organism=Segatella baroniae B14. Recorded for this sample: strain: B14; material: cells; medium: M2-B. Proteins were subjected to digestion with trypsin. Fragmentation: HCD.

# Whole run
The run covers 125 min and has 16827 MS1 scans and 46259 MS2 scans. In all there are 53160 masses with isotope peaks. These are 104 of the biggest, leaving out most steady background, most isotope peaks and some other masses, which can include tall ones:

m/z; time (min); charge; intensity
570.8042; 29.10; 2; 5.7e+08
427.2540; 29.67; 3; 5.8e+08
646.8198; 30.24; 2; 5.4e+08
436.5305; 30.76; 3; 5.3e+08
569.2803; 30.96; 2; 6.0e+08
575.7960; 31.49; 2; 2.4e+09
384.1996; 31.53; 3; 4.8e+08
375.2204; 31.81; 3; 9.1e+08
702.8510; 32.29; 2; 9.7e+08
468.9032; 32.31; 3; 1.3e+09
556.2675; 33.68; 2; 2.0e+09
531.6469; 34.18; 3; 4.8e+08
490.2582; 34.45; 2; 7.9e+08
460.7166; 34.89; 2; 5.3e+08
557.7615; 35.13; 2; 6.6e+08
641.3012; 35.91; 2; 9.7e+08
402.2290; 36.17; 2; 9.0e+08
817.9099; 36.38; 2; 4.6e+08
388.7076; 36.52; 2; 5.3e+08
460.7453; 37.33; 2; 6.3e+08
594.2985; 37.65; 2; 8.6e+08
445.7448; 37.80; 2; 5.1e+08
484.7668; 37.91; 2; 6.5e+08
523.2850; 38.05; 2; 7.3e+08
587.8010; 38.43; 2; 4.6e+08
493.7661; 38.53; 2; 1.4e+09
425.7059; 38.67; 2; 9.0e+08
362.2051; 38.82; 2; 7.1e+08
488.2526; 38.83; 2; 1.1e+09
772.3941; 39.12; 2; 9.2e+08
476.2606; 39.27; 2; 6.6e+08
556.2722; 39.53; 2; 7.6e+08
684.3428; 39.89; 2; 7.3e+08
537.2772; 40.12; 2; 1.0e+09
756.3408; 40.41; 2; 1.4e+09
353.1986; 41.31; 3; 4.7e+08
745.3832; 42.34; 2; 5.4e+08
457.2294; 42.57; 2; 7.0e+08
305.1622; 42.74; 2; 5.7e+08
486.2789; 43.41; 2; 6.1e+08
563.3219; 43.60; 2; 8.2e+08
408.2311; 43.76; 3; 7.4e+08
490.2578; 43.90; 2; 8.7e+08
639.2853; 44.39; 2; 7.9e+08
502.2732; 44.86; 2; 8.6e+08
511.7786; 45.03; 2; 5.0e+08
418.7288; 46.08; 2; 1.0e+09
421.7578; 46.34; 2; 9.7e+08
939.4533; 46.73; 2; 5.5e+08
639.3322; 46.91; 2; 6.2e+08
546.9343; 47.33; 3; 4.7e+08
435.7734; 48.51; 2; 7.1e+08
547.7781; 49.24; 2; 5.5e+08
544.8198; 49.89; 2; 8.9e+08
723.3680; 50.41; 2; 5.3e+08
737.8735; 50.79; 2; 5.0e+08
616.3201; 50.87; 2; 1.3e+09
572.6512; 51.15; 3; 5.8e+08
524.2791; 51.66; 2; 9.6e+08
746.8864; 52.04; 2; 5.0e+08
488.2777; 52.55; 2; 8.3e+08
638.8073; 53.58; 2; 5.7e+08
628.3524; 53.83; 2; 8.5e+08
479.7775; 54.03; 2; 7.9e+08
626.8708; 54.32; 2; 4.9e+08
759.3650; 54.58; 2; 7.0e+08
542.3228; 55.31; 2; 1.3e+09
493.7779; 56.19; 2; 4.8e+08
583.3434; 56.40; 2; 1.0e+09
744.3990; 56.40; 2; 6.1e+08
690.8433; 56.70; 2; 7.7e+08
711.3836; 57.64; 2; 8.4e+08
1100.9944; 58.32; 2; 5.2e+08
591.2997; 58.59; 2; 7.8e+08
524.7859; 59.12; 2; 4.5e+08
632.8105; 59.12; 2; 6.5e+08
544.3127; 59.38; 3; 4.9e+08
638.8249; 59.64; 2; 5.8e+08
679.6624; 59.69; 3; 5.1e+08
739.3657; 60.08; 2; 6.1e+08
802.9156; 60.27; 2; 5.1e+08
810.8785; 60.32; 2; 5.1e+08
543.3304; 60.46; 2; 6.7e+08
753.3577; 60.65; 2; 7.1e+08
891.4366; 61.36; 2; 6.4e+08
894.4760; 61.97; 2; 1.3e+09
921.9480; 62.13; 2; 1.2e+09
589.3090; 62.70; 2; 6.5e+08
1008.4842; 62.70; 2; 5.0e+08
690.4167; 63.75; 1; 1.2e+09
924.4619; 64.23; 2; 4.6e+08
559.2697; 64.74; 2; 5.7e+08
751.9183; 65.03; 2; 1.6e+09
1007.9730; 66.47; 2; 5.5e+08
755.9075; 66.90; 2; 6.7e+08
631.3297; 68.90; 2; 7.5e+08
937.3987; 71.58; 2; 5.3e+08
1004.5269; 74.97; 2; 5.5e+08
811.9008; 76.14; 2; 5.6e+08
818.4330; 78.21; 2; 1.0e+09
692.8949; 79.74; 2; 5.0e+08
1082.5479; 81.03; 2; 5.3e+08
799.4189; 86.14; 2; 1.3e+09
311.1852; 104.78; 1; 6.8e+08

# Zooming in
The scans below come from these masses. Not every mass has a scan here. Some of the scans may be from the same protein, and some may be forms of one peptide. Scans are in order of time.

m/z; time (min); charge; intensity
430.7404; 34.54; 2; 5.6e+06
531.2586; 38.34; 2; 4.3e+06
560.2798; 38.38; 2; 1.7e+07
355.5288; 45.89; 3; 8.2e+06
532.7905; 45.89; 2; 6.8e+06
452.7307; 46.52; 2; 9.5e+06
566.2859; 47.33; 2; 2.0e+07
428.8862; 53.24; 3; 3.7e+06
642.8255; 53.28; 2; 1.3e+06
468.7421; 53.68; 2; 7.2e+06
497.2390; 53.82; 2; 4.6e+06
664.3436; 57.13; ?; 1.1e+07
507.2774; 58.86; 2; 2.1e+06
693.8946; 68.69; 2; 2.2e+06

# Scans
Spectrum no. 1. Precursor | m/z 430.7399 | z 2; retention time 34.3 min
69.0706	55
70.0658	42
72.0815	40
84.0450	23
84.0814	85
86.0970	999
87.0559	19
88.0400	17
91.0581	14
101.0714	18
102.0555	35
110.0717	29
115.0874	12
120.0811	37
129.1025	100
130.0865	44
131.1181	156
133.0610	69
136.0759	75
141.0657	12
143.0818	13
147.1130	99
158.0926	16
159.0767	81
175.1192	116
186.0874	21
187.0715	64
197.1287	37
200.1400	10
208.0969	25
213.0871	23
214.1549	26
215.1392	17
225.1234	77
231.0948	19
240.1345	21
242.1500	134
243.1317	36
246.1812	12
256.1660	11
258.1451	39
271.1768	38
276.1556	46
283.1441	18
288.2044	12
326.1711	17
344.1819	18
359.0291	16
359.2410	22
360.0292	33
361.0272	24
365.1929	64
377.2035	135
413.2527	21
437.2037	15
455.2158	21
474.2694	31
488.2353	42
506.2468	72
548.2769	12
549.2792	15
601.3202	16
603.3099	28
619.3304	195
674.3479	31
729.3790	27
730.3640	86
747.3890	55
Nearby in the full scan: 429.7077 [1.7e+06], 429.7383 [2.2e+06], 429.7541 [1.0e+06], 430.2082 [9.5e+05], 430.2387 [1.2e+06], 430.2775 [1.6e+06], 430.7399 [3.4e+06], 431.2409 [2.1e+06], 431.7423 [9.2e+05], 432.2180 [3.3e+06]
Rank 1: IQIETEK
Probability correct: 99%
From: ATP synthase subunit b (atpF, D8DW39, Segatella baroniae)
Peak annotations:
147.1130,y1+
276.1556,y2+
377.2035,y3+
506.2468,y4+
619.3304,y5+
747.3890,y6+
242.1500,b2+
129.1025,y1-H2O+
130.0865,y1-NH3+
258.1451,y2-H2O+
488.2353,y4-H2O+
601.3202,y5-H2O+
729.3790,y6-H2O+
730.3640,y6-NH3+
365.1929,y6-H2O++
225.1234,b2-NH3+
214.1549,a2+
326.1711,IET-H2O internal
344.1819,IET internal
84.0450,imm. E-H2O
84.0814,imm. K-NH3
86.0970,imm. L/I
101.0714,imm. Q
102.0555,imm. E

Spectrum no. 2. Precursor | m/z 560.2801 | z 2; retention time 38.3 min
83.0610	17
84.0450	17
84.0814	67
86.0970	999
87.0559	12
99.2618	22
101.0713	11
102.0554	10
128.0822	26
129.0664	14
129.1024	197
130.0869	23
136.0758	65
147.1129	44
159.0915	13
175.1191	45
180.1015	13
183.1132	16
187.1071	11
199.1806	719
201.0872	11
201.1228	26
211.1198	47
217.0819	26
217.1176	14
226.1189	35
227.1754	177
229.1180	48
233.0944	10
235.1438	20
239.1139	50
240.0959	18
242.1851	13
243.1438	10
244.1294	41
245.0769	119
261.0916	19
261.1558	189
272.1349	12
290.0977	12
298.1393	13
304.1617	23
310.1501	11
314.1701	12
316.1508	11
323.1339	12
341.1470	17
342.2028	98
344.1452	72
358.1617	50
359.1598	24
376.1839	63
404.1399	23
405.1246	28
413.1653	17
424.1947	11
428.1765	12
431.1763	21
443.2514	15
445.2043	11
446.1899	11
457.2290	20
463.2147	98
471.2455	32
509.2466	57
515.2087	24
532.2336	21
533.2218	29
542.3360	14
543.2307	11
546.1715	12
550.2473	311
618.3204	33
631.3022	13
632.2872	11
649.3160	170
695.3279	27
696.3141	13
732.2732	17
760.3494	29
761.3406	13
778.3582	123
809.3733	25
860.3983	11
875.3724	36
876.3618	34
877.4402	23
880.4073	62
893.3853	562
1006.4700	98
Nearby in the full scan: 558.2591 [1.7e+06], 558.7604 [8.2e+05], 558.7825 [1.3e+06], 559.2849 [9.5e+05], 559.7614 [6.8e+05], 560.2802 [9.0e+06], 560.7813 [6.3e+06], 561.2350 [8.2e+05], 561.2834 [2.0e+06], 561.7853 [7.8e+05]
Rank 1: LLDEVSSDNK
Probability correct: 99%
From: ATP synthase subunit b (atpF, D8DW39, Segatella baroniae)
Peak annotations:
147.1129,y1+
261.1558,y2+
376.1839,y3+
463.2147,y4+
550.2473,y5+
649.3160,y6+
778.3582,y7+
893.3853,y8+
1006.4700,y9+
227.1754,b2+
342.2028,b3+
471.2455,b4+
129.1024,y1-H2O+
130.0869,y1-NH3+
243.1438,y2-H2O+
244.1294,y2-NH3+
359.1598,y3-NH3+
445.2043,y4-H2O+
446.1899,y4-NH3+
532.2336,y5-H2O+
533.2218,y5-NH3+
631.3022,y6-H2O+
632.2872,y6-NH3+
760.3494,y7-H2O+
875.3724,y8-H2O+
876.3618,y8-NH3+
199.1806,a2+
443.2514,a4+
187.1071,VS internal
201.1228,LD-CO internal
217.0819,DE-CO internal
229.1180,LD internal
245.0769,DE internal
290.0977,SSD internal
298.1393,EVS-H2O internal
316.1508,EVS internal
344.1452,DEV internal
358.1617,LDE internal
404.1399,SSDN internal
431.1763,DEVS internal
457.2290,LDEV internal
84.0450,imm. E-H2O
84.0814,imm. K-NH3
86.0970,imm. L/I
87.0559,imm. N
102.0554,imm. E

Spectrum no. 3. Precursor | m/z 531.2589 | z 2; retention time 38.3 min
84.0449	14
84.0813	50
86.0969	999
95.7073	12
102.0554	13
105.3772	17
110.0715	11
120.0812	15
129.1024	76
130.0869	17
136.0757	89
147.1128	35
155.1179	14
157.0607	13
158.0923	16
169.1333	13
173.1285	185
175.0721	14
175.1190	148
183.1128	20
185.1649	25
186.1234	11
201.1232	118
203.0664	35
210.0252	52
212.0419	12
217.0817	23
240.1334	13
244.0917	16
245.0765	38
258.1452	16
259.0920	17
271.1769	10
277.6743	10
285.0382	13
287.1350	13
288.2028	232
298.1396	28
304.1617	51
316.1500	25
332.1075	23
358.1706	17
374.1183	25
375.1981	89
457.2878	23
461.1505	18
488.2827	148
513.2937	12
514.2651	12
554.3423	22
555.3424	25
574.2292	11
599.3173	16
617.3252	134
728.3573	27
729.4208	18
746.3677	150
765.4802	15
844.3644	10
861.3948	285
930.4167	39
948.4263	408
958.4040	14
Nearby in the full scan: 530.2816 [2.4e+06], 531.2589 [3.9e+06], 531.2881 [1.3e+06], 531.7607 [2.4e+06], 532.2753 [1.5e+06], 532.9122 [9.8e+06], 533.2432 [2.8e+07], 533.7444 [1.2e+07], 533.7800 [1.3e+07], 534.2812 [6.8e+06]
Rank 1: ISDEELAER
Probability correct: 99%
From: Histidyl-tRNA synthetase (PBR_1027, D8DZ17, Segatella baroniae)
Peak annotations:
175.1190,y1+
304.1617,y2+
375.1981,y3+
488.2827,y4+
617.3252,y5+
746.3677,y6+
861.3948,y7+
948.4263,y8+
201.1232,b2+
316.1500,b3+
574.2292,b5+
158.0923,y1-NH3+
287.1350,y2-NH3+
358.1706,y3-NH3+
599.3173,y5-H2O+
728.3573,y6-H2O+
844.3644,y7-NH3+
930.4167,y8-H2O+
183.1128,b2-H2O+
298.1396,b3-H2O+
173.1285,a2+
175.0721,SD-CO internal
203.0664,SD internal
217.0817,DE-CO internal
245.0765,DE internal
259.0920,EE internal
332.1075,SDE internal
374.1183,DEE internal
461.1505,SDEE internal
84.0449,imm. E-H2O
86.0969,imm. L/I
102.0554,imm. E

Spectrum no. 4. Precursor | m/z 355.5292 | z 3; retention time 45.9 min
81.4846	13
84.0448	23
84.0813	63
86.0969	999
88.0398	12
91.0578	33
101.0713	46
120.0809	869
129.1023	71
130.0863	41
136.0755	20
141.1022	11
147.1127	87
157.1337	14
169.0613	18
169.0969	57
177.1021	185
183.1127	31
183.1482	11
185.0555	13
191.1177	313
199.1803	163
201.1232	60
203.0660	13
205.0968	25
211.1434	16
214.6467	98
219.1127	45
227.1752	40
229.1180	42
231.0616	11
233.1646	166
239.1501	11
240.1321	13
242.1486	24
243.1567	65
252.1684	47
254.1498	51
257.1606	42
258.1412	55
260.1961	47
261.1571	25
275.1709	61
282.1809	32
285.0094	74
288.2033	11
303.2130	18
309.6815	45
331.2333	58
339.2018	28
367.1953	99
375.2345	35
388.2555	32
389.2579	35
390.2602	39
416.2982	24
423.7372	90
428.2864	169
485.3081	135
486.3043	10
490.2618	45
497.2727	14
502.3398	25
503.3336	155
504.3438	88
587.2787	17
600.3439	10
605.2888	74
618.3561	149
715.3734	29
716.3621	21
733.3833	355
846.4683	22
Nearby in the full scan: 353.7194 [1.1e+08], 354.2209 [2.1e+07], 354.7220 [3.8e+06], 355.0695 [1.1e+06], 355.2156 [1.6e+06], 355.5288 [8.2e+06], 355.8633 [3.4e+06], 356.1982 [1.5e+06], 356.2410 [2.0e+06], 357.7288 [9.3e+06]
Rank 1: AFIDDSLRK
Probability correct: 99%
From: ATP synthase subunit b (atpF, D8DW39, Segatella baroniae)
Peak annotations:
147.1127,y1+
303.2130,y2+
416.2982,y3+
503.3336,y4+
252.1684,y4++
618.3561,y5+
309.6815,y5++
733.3833,y6+
367.1953,y6++
846.4683,y7+
423.7372,y7++
497.2727,y8++
219.1127,b2+
129.1023,y1-H2O+
130.0863,y1-NH3+
486.3043,y4-NH3+
600.3439,y5-H2O+
715.3734,y6-H2O+
716.3621,y6-NH3+
191.1177,a2+
183.1127,SL-H2O internal
185.0555,DS-H2O internal
201.1232,SL internal
203.0660,DS internal
229.1180,ID internal
231.0616,DD internal
233.1646,FI-CO internal
261.1571,FI internal
84.0813,imm. K-NH3
86.0969,imm. L/I
88.0398,imm. D
120.0809,imm. F

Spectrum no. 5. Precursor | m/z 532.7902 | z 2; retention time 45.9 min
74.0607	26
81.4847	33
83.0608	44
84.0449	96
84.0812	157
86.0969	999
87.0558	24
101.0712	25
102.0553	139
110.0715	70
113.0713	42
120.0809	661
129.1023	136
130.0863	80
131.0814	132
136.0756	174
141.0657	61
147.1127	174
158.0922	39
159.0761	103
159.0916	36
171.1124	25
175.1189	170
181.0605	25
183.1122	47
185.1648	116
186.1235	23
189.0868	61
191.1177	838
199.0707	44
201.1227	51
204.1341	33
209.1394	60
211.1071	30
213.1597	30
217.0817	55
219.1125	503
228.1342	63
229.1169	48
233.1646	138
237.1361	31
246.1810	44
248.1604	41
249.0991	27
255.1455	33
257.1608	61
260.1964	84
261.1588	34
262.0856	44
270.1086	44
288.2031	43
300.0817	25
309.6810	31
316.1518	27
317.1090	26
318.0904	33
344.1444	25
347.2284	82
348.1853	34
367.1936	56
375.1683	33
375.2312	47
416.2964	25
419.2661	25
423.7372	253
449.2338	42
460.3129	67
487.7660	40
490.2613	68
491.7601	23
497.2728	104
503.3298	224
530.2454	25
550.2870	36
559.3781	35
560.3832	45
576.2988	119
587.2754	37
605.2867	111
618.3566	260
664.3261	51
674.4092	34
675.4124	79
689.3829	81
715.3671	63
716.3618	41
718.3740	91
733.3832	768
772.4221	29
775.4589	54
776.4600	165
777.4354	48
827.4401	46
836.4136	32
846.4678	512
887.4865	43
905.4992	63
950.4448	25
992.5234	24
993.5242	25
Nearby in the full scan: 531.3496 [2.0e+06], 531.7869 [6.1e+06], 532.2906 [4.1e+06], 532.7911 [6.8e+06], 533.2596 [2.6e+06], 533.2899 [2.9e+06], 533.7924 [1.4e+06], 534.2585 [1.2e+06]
Same neutral mass as scan 4, in a different charge state and at about the same time. Recurring here: that scan's y4+, y5+, y5++, y6+, y6++, y7+, y7++ and y8++.
Rank 1: AFIDDSLRK
Probability correct: 99%
From: ATP synthase subunit b (atpF, D8DW39, Segatella baroniae)
Peak annotations:
147.1127,y1+
416.2964,y3+
503.3298,y4+
618.3566,y5+
309.6810,y5++
733.3832,y6+
367.1936,y6++
846.4678,y7+
423.7372,y7++
497.2728,y8++
219.1125,b2+
129.1023,y1-H2O+
130.0863,y1-NH3+
715.3671,y6-H2O+
716.3618,y6-NH3+
191.1177,a2+
183.1122,SL-H2O internal
201.1227,SL internal
229.1169,ID internal
233.1646,FI-CO internal
261.1588,FI internal
300.0817,DDS-H2O internal
316.1518,DSL internal
318.0904,DDS internal
344.1444,IDD internal
84.0812,imm. K-NH3
86.0969,imm. L/I
120.0809,imm. F
Likely co-fragmented peptide: ASETDVLTVK [z=2] - b2+ 159.0761, y2+ 246.1810, y3+ 347.2284, y4+ 460.3129, y5+ 559.3781, y6+ 674.4092, y7+ 775.4589

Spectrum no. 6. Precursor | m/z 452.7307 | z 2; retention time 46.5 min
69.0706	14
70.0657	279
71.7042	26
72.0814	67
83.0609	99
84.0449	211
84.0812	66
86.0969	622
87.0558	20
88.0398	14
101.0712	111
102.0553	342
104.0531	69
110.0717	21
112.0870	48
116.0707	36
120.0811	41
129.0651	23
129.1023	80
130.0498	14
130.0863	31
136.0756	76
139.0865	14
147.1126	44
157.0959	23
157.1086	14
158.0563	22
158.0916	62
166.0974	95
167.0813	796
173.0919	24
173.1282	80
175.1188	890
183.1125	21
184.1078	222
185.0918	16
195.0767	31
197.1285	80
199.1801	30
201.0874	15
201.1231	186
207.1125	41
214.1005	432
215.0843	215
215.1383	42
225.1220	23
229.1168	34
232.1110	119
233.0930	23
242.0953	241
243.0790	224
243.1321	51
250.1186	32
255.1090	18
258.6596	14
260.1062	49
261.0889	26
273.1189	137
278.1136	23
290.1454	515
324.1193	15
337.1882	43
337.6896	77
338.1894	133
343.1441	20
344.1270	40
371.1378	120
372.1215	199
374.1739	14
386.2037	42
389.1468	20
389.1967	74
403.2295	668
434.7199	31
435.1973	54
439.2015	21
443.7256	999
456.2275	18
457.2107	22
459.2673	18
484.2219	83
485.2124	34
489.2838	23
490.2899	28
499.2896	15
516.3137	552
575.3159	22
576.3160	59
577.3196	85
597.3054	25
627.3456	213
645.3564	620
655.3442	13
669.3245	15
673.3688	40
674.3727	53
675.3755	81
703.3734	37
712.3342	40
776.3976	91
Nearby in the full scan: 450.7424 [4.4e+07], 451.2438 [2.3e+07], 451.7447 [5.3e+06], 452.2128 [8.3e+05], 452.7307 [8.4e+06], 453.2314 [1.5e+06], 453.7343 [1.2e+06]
Rank 1: QMELIDR
Probability correct: 99%
From: ATP synthase subunit b (atpF, D8DW39, Segatella baroniae)
Peak annotations:
175.1188,y1+
290.1454,y2+
403.2295,y3+
516.3137,y4+
258.6596,y4++
645.3564,y5+
776.3976,y6+
260.1062,b2+
389.1468,b3+
157.1086,y1-H2O+
158.0916,y1-NH3+
273.1189,y2-NH3+
386.2037,y3-NH3+
499.2896,y4-NH3+
627.3456,y5-H2O+
242.0953,b2-H2O+
243.0790,b2-NH3+
371.1378,b3-H2O+
372.1215,b3-NH3+
484.2219,b4-H2O+
597.3054,b5-H2O+
712.3342,b6-H2O+
101.0712,a1+
232.1110,a2+
443.7256,precursor-H2O++
201.1231,ID-CO internal
215.1383,EL-CO internal
225.1220,EL-H2O internal
229.1168,ID internal
233.0930,ME-CO internal
243.1321,EL internal
261.0889,ME internal
374.1739,MEL internal
84.0449,imm. E-H2O
86.0969,imm. L/I
88.0398,imm. D
102.0553,imm. E
104.0531,imm. M
112.0870,imm. R-NH3

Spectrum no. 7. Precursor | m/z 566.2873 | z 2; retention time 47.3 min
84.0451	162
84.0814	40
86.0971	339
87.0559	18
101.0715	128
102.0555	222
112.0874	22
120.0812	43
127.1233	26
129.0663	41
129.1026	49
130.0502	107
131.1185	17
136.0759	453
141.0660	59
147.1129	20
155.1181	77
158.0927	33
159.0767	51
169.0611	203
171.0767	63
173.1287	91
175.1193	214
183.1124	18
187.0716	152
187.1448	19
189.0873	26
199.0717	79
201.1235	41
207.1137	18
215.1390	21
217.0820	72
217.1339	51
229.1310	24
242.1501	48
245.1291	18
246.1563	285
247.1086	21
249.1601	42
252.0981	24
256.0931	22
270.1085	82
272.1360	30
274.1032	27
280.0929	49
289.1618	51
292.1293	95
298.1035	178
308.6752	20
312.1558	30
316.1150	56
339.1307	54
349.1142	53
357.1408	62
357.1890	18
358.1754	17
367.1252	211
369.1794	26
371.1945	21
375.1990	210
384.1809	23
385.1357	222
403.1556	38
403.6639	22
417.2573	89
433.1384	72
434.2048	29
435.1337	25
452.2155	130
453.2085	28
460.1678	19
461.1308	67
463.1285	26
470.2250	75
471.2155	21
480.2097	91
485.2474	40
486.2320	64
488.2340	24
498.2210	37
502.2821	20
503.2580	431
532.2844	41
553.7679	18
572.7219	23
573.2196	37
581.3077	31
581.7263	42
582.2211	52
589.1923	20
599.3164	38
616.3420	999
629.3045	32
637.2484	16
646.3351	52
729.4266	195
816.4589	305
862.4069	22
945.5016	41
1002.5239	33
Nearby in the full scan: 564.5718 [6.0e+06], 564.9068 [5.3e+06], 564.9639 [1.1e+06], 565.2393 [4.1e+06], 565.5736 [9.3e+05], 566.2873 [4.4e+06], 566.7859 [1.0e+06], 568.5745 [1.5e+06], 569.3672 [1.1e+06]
Rank 1: EGESILQEAR
Probability correct: 99%
From: ATP synthase subunit b (atpF, D8DW39, Segatella baroniae)
Peak annotations:
175.1193,y1+
246.1563,y2+
375.1990,y3+
503.2580,y4+
616.3420,y5+
308.6752,y5++
729.4266,y6+
816.4589,y7+
945.5016,y8+
1002.5239,y9+
187.0716,b2+
316.1150,b3+
158.0927,y1-NH3+
229.1310,y2-NH3+
357.1890,y3-H2O+
358.1754,y3-NH3+
485.2474,y4-H2O+
486.2320,y4-NH3+
599.3164,y5-NH3+
169.0611,b2-H2O+
298.1035,b3-H2O+
385.1357,b4-H2O+
498.2210,b5-H2O+
102.0555,a1+
159.0767,a2+
173.1287,SI-CO internal
183.1124,SI-H2O internal
189.0873,ES-CO internal
199.0717,ES-H2O internal
201.1235,SI internal
217.0820,ES internal
242.1501,LQ internal
256.0931,GES-H2O internal
274.1032,GES internal
371.1945,LQE internal
84.0451,imm. E-H2O
86.0971,imm. L/I
101.0715,imm. Q
112.0874,imm. R-NH3

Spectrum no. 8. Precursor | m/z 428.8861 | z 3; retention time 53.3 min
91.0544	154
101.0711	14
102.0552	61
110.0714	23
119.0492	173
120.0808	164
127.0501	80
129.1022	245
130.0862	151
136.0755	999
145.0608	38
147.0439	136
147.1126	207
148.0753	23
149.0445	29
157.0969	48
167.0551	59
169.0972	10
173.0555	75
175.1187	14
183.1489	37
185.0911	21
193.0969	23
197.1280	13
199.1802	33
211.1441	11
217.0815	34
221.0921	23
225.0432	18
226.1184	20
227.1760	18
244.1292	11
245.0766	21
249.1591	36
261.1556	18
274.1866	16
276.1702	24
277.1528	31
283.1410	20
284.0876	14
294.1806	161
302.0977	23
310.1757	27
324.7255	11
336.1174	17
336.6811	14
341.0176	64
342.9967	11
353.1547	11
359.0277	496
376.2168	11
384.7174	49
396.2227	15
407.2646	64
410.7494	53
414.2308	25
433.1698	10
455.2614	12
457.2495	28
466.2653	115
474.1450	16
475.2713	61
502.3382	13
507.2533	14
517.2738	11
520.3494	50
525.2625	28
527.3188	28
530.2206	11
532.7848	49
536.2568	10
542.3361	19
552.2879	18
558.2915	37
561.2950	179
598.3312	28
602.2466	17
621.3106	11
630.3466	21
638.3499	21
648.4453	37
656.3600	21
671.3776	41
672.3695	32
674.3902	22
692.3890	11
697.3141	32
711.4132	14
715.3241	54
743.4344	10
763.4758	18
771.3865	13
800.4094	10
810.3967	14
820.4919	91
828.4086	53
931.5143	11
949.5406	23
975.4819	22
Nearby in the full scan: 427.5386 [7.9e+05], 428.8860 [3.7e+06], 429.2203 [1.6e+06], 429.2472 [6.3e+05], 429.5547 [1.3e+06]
Rank 1: YGDEGDKLLFK
Probability correct: 99%
From: Histidyl-tRNA synthetase (PBR_1027, D8DZ17, Segatella baroniae)
Peak annotations:
147.1126,y1+
294.1806,y2+
407.2646,y3+
520.3494,y4+
648.4453,y5+
324.7255,y5++
763.4758,y6+
820.4919,y7+
410.7494,y7++
949.5406,y8+
475.2713,y8++
532.7848,y9++
561.2950,y10++
221.0921,b2+
336.1174,b3+
129.1022,y1-H2O+
130.0862,y1-NH3+
276.1702,y2-H2O+
277.1528,y2-NH3+
502.3382,y4-H2O+
466.2653,y8-H2O++
552.2879,y10-H2O++
193.0969,a2+
145.0608,GD-CO internal
173.0555,GD internal
199.1802,LL-CO internal
217.0815,DE-CO internal
227.1760,LL internal
244.1292,DK internal
245.0766,DE internal
284.0876,GDE-H2O internal
302.0977,GDE internal
102.0552,imm. E
120.0808,imm. F
136.0755,imm. Y

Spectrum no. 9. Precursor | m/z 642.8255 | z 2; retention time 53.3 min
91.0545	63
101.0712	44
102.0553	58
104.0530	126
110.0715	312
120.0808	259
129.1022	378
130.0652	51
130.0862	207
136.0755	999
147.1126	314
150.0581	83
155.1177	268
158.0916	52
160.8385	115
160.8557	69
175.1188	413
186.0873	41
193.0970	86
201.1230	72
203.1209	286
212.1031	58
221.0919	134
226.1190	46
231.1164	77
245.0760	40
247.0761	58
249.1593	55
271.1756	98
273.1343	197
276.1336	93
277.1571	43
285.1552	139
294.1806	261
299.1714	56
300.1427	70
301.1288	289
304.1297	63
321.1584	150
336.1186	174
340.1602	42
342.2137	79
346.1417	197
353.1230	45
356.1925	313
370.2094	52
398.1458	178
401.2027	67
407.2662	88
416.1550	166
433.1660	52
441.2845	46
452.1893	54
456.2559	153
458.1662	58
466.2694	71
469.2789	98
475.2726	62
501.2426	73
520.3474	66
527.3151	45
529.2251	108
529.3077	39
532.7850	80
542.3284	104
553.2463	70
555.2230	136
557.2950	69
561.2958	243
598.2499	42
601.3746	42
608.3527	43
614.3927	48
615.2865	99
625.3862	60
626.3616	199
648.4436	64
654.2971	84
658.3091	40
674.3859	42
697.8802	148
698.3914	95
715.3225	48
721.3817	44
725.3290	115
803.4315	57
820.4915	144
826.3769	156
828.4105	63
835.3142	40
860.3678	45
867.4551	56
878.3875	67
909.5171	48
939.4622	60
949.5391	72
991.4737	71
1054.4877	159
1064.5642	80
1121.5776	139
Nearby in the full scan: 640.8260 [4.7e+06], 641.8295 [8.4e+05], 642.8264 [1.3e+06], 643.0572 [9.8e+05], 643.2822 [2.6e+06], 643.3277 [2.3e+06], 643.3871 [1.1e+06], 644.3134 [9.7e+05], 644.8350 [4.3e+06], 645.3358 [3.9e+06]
The same neutral mass as scan 8, at another charge and at about the same time. The peaks in common include that scan's y3+, y4+, y5+, y7+, y8+, y8++, y9++ and y10++.
Rank 1: YGDEGDKLLFK
Probability correct: 99%
From: Histidyl-tRNA synthetase (PBR_1027, D8DZ17, Segatella baroniae)
Peak annotations:
147.1126,y1+
294.1806,y2+
407.2662,y3+
520.3474,y4+
648.4436,y5+
820.4915,y7+
949.5391,y8+
475.2726,y8++
1064.5642,y9+
532.7850,y9++
1121.5776,y10+
561.2958,y10++
221.0919,b2+
336.1186,b3+
878.3875,b8+
991.4737,b9+
129.1022,y1-H2O+
130.0862,y1-NH3+
277.1571,y2-NH3+
466.2694,y8-H2O++
193.0970,a2+
102.0553,imm. E
120.0808,imm. F
136.0755,imm. Y

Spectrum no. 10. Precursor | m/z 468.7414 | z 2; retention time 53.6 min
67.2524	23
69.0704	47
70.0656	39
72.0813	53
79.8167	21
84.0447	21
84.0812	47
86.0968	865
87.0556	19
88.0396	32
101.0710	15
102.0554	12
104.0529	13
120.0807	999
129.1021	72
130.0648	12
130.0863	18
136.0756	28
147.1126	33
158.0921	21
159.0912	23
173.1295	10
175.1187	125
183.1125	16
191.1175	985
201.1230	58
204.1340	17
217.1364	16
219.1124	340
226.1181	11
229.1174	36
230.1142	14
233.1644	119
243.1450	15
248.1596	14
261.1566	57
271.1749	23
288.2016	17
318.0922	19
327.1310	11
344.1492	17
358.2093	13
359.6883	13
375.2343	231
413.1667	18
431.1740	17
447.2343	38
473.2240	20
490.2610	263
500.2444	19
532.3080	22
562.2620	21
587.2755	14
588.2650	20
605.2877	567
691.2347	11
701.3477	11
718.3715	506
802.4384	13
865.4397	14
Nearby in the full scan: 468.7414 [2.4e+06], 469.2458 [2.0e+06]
Compared with scan 4, this peptide measures about 128.10 Da lighter. The peaks in common include that scan's b2+. Moved by the same mass: scan 4's y2+ to 175.1187 (y1+ here), y3+ to 288.2016 (y2+ here), y4+ to 375.2343 (y3+ here), y5+ to 490.2610 (y4+ here), y6+ to 605.2877 (y5+ here).
Rank 1: AFIDDSLR
Probability correct: 99%
From: ATP synthase subunit b (atpF, D8DW39, Segatella baroniae)
Peak annotations:
175.1187,y1+
288.2016,y2+
375.2343,y3+
490.2610,y4+
605.2877,y5+
718.3715,y6+
359.6883,y6++
865.4397,y7+
219.1124,b2+
158.0921,y1-NH3+
271.1749,y2-NH3+
358.2093,y3-NH3+
587.2755,y5-H2O+
588.2650,y5-NH3+
701.3477,y6-NH3+
191.1175,a2+
173.1295,SL-CO internal
183.1125,SL-H2O internal
201.1230,SL internal
229.1174,ID internal
318.0922,DDS internal
431.1740,IDDS internal
86.0968,imm. L/I
88.0396,imm. D
120.0807,imm. F

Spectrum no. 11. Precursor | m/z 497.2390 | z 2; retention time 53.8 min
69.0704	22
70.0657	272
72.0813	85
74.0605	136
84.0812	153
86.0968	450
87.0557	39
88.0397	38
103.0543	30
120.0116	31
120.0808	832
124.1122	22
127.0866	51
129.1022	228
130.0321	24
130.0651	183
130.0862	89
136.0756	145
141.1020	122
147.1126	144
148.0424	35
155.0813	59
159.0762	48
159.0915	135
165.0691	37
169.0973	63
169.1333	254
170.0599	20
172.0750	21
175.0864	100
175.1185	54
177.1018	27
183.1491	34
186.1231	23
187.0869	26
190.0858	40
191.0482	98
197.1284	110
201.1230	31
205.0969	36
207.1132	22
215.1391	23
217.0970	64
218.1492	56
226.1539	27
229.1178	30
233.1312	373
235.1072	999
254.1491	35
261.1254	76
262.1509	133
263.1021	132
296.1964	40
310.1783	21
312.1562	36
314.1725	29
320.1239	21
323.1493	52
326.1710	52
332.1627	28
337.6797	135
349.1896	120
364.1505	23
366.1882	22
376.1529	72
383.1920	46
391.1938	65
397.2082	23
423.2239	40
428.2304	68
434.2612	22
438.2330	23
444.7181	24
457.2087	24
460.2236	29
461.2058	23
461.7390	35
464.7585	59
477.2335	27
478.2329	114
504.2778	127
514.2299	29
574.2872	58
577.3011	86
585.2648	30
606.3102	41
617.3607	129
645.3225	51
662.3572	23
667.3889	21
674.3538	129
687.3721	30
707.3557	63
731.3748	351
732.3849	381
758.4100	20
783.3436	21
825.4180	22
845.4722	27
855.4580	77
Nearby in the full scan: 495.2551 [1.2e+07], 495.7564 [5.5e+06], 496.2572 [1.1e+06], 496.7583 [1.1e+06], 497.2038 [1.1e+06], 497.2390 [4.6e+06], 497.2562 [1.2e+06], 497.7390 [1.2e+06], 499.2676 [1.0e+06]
Rank 1: DFGPVEMAK
Probability correct: 99%
From: Histidyl-tRNA synthetase (PBR_1027, D8DZ17, Segatella baroniae)
Peak annotations:
147.1126,y1+
218.1492,y2+
349.1896,y3+
478.2329,y4+
577.3011,y5+
674.3538,y6+
337.6797,y6++
731.3748,y7+
366.1882,y7++
263.1021,b2+
320.1239,b3+
129.1022,y1-H2O+
130.0862,y1-NH3+
201.1230,y2-NH3+
332.1627,y3-NH3+
460.2236,y4-H2O+
461.2058,y4-NH3+
88.0397,a1+
235.1072,a2+
127.0866,GP-CO internal
155.0813,GP internal
169.1333,PV-CO internal
177.1018,FG-CO internal
197.1284,PV internal
205.0969,FG internal
229.1178,VE internal
254.1491,GPV internal
326.1710,PVE internal
383.1920,GPVE internal
457.2087,PVEM internal
70.0657,imm. P
72.0813,imm. V
84.0812,imm. K-NH3
120.0808,imm. F
Likely co-fragmented peptide: M(ox)IDILESR [z=2] - y1+ 175.1185, b2+ 261.1254, y2+ 262.1509, b3+ 376.1529, y3+ 391.1938, y4+ 504.2778, y5+ 617.3607, y6+ 732.3849, y7+ 845.4722

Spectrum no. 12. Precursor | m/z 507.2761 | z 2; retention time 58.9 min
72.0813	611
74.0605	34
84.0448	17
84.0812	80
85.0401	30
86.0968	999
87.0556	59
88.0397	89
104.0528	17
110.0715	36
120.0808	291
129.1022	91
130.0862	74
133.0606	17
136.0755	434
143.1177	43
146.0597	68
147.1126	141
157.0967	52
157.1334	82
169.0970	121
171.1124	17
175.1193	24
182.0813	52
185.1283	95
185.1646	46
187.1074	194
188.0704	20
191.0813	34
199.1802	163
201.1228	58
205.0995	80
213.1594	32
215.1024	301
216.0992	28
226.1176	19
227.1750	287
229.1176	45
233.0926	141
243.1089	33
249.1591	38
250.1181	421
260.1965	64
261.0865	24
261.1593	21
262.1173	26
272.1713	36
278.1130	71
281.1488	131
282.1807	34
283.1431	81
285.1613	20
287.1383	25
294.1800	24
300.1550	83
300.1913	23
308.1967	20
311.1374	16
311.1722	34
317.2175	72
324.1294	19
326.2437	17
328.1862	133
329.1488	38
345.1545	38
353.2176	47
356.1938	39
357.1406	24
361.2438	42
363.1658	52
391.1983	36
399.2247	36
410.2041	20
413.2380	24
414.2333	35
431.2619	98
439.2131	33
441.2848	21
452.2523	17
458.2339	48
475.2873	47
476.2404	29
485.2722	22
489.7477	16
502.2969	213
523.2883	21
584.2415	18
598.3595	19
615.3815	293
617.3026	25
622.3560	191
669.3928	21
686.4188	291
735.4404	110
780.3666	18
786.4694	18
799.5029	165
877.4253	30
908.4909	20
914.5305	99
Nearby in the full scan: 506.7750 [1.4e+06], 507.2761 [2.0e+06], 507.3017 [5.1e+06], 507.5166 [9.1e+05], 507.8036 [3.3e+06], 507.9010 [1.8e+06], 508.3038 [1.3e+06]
Rank 1: NYIFNTIK isolated at M+1
Probability correct: 90%
From: Histidyl-tRNA synthetase (PBR_1027, D8DZ17, Segatella baroniae)
Peak annotations:
147.1126,y1+
260.1965,y2+
361.2438,y3+
475.2873,y4+
622.3560,y5+
735.4404,y6+
278.1130,b2+
391.1983,b3+
129.1022,y1-H2O+
130.0862,y1-NH3+
261.0865,b2-NH3+
87.0556,a1+
250.1181,a2+
345.1545,FNT-H2O internal
363.1658,FNT internal
74.0605,imm. T
84.0812,imm. K-NH3
86.0968,imm. L/I
120.0808,imm. F
136.0755,imm. Y

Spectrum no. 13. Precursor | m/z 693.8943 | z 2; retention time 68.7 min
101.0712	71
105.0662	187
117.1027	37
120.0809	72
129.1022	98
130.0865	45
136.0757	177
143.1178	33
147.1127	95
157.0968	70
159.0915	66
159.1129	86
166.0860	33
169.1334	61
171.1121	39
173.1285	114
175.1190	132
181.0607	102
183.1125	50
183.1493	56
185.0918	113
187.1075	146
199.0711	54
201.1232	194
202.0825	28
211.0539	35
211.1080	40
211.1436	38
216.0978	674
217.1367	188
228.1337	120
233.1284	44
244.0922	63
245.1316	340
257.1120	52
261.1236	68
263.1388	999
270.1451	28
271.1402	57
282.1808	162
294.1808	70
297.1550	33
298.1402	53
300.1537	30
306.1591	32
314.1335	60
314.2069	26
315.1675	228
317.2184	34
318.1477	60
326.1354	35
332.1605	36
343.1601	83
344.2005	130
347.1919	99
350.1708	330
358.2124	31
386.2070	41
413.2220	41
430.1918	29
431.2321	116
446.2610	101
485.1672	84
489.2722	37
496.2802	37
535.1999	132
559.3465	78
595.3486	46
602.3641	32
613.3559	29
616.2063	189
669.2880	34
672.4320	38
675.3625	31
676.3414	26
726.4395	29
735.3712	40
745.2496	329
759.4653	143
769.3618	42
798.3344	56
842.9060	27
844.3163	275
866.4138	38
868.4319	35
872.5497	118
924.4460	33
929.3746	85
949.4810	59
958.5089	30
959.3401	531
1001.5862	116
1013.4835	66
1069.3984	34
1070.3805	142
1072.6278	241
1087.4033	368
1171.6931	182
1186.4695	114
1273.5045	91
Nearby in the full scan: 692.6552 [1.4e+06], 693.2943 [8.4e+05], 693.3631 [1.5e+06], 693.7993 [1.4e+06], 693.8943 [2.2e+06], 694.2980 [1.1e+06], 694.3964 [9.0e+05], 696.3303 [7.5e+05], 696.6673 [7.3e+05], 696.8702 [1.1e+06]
Rank 1: SQVAELSILVAEK
Probability correct: 99%
From: ATP synthase subunit b (atpF, D8DW39, Segatella baroniae)
Peak annotations:
147.1127,y1+
347.1919,y3+
446.2610,y4+
559.3465,y5+
672.4320,y6+
759.4653,y7+
872.5497,y8+
1001.5862,y9+
1072.6278,y10+
1171.6931,y11+
216.0978,b2+
315.1675,b3+
386.2070,b4+
129.1022,y1-H2O+
130.0865,y1-NH3+
199.0711,b2-NH3+
297.1550,b3-H2O+
298.1402,b3-NH3+
358.2124,a4+
300.1537,VAE internal
314.2069,LSI internal
101.0712,imm. Q

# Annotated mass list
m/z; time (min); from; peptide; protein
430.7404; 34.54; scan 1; IQIETEK; atpF
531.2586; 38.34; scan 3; ISDEELAER; Histidyl-tRNA synthetase (D8DZ17)
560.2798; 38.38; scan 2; LLDEVSSDNK; atpF
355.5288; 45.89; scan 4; AFIDDSLRK; atpF
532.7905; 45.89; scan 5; AFIDDSLRK; atpF
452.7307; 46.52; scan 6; QMELIDR; atpF
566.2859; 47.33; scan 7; EGESILQEAR; atpF
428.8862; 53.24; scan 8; YGDEGDKLLFK; Histidyl-tRNA synthetase (D8DZ17)
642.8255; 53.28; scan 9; YGDEGDKLLFK; Histidyl-tRNA synthetase (D8DZ17)
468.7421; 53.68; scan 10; AFIDDSLR; atpF
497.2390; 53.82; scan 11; DFGPVEMAK; Histidyl-tRNA synthetase (D8DZ17)
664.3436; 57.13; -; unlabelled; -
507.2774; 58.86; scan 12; NYIFNTIK isolated at M+1; Histidyl-tRNA synthetase (D8DZ17)
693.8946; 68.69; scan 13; SQVAELSILVAEK; atpF

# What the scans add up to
- Scans 1, 2, 4, 5, 6, 7, 10 and 13: 7 peptides of ATP synthase subunit b (atpF, D8DW39, Segatella baroniae). These scans cover residues 42-50, 64-73, 111-117, 126-138 and 150-166 of its 168 residues.
- Scans 3, 8, 9, 11 and 12: 4 peptides of Histidyl-tRNA synthetase (PBR_1027, D8DZ17, Segatella baroniae). These scans cover residues 13-21, 23-30, 56-66 and 77-85 of its 88 residues.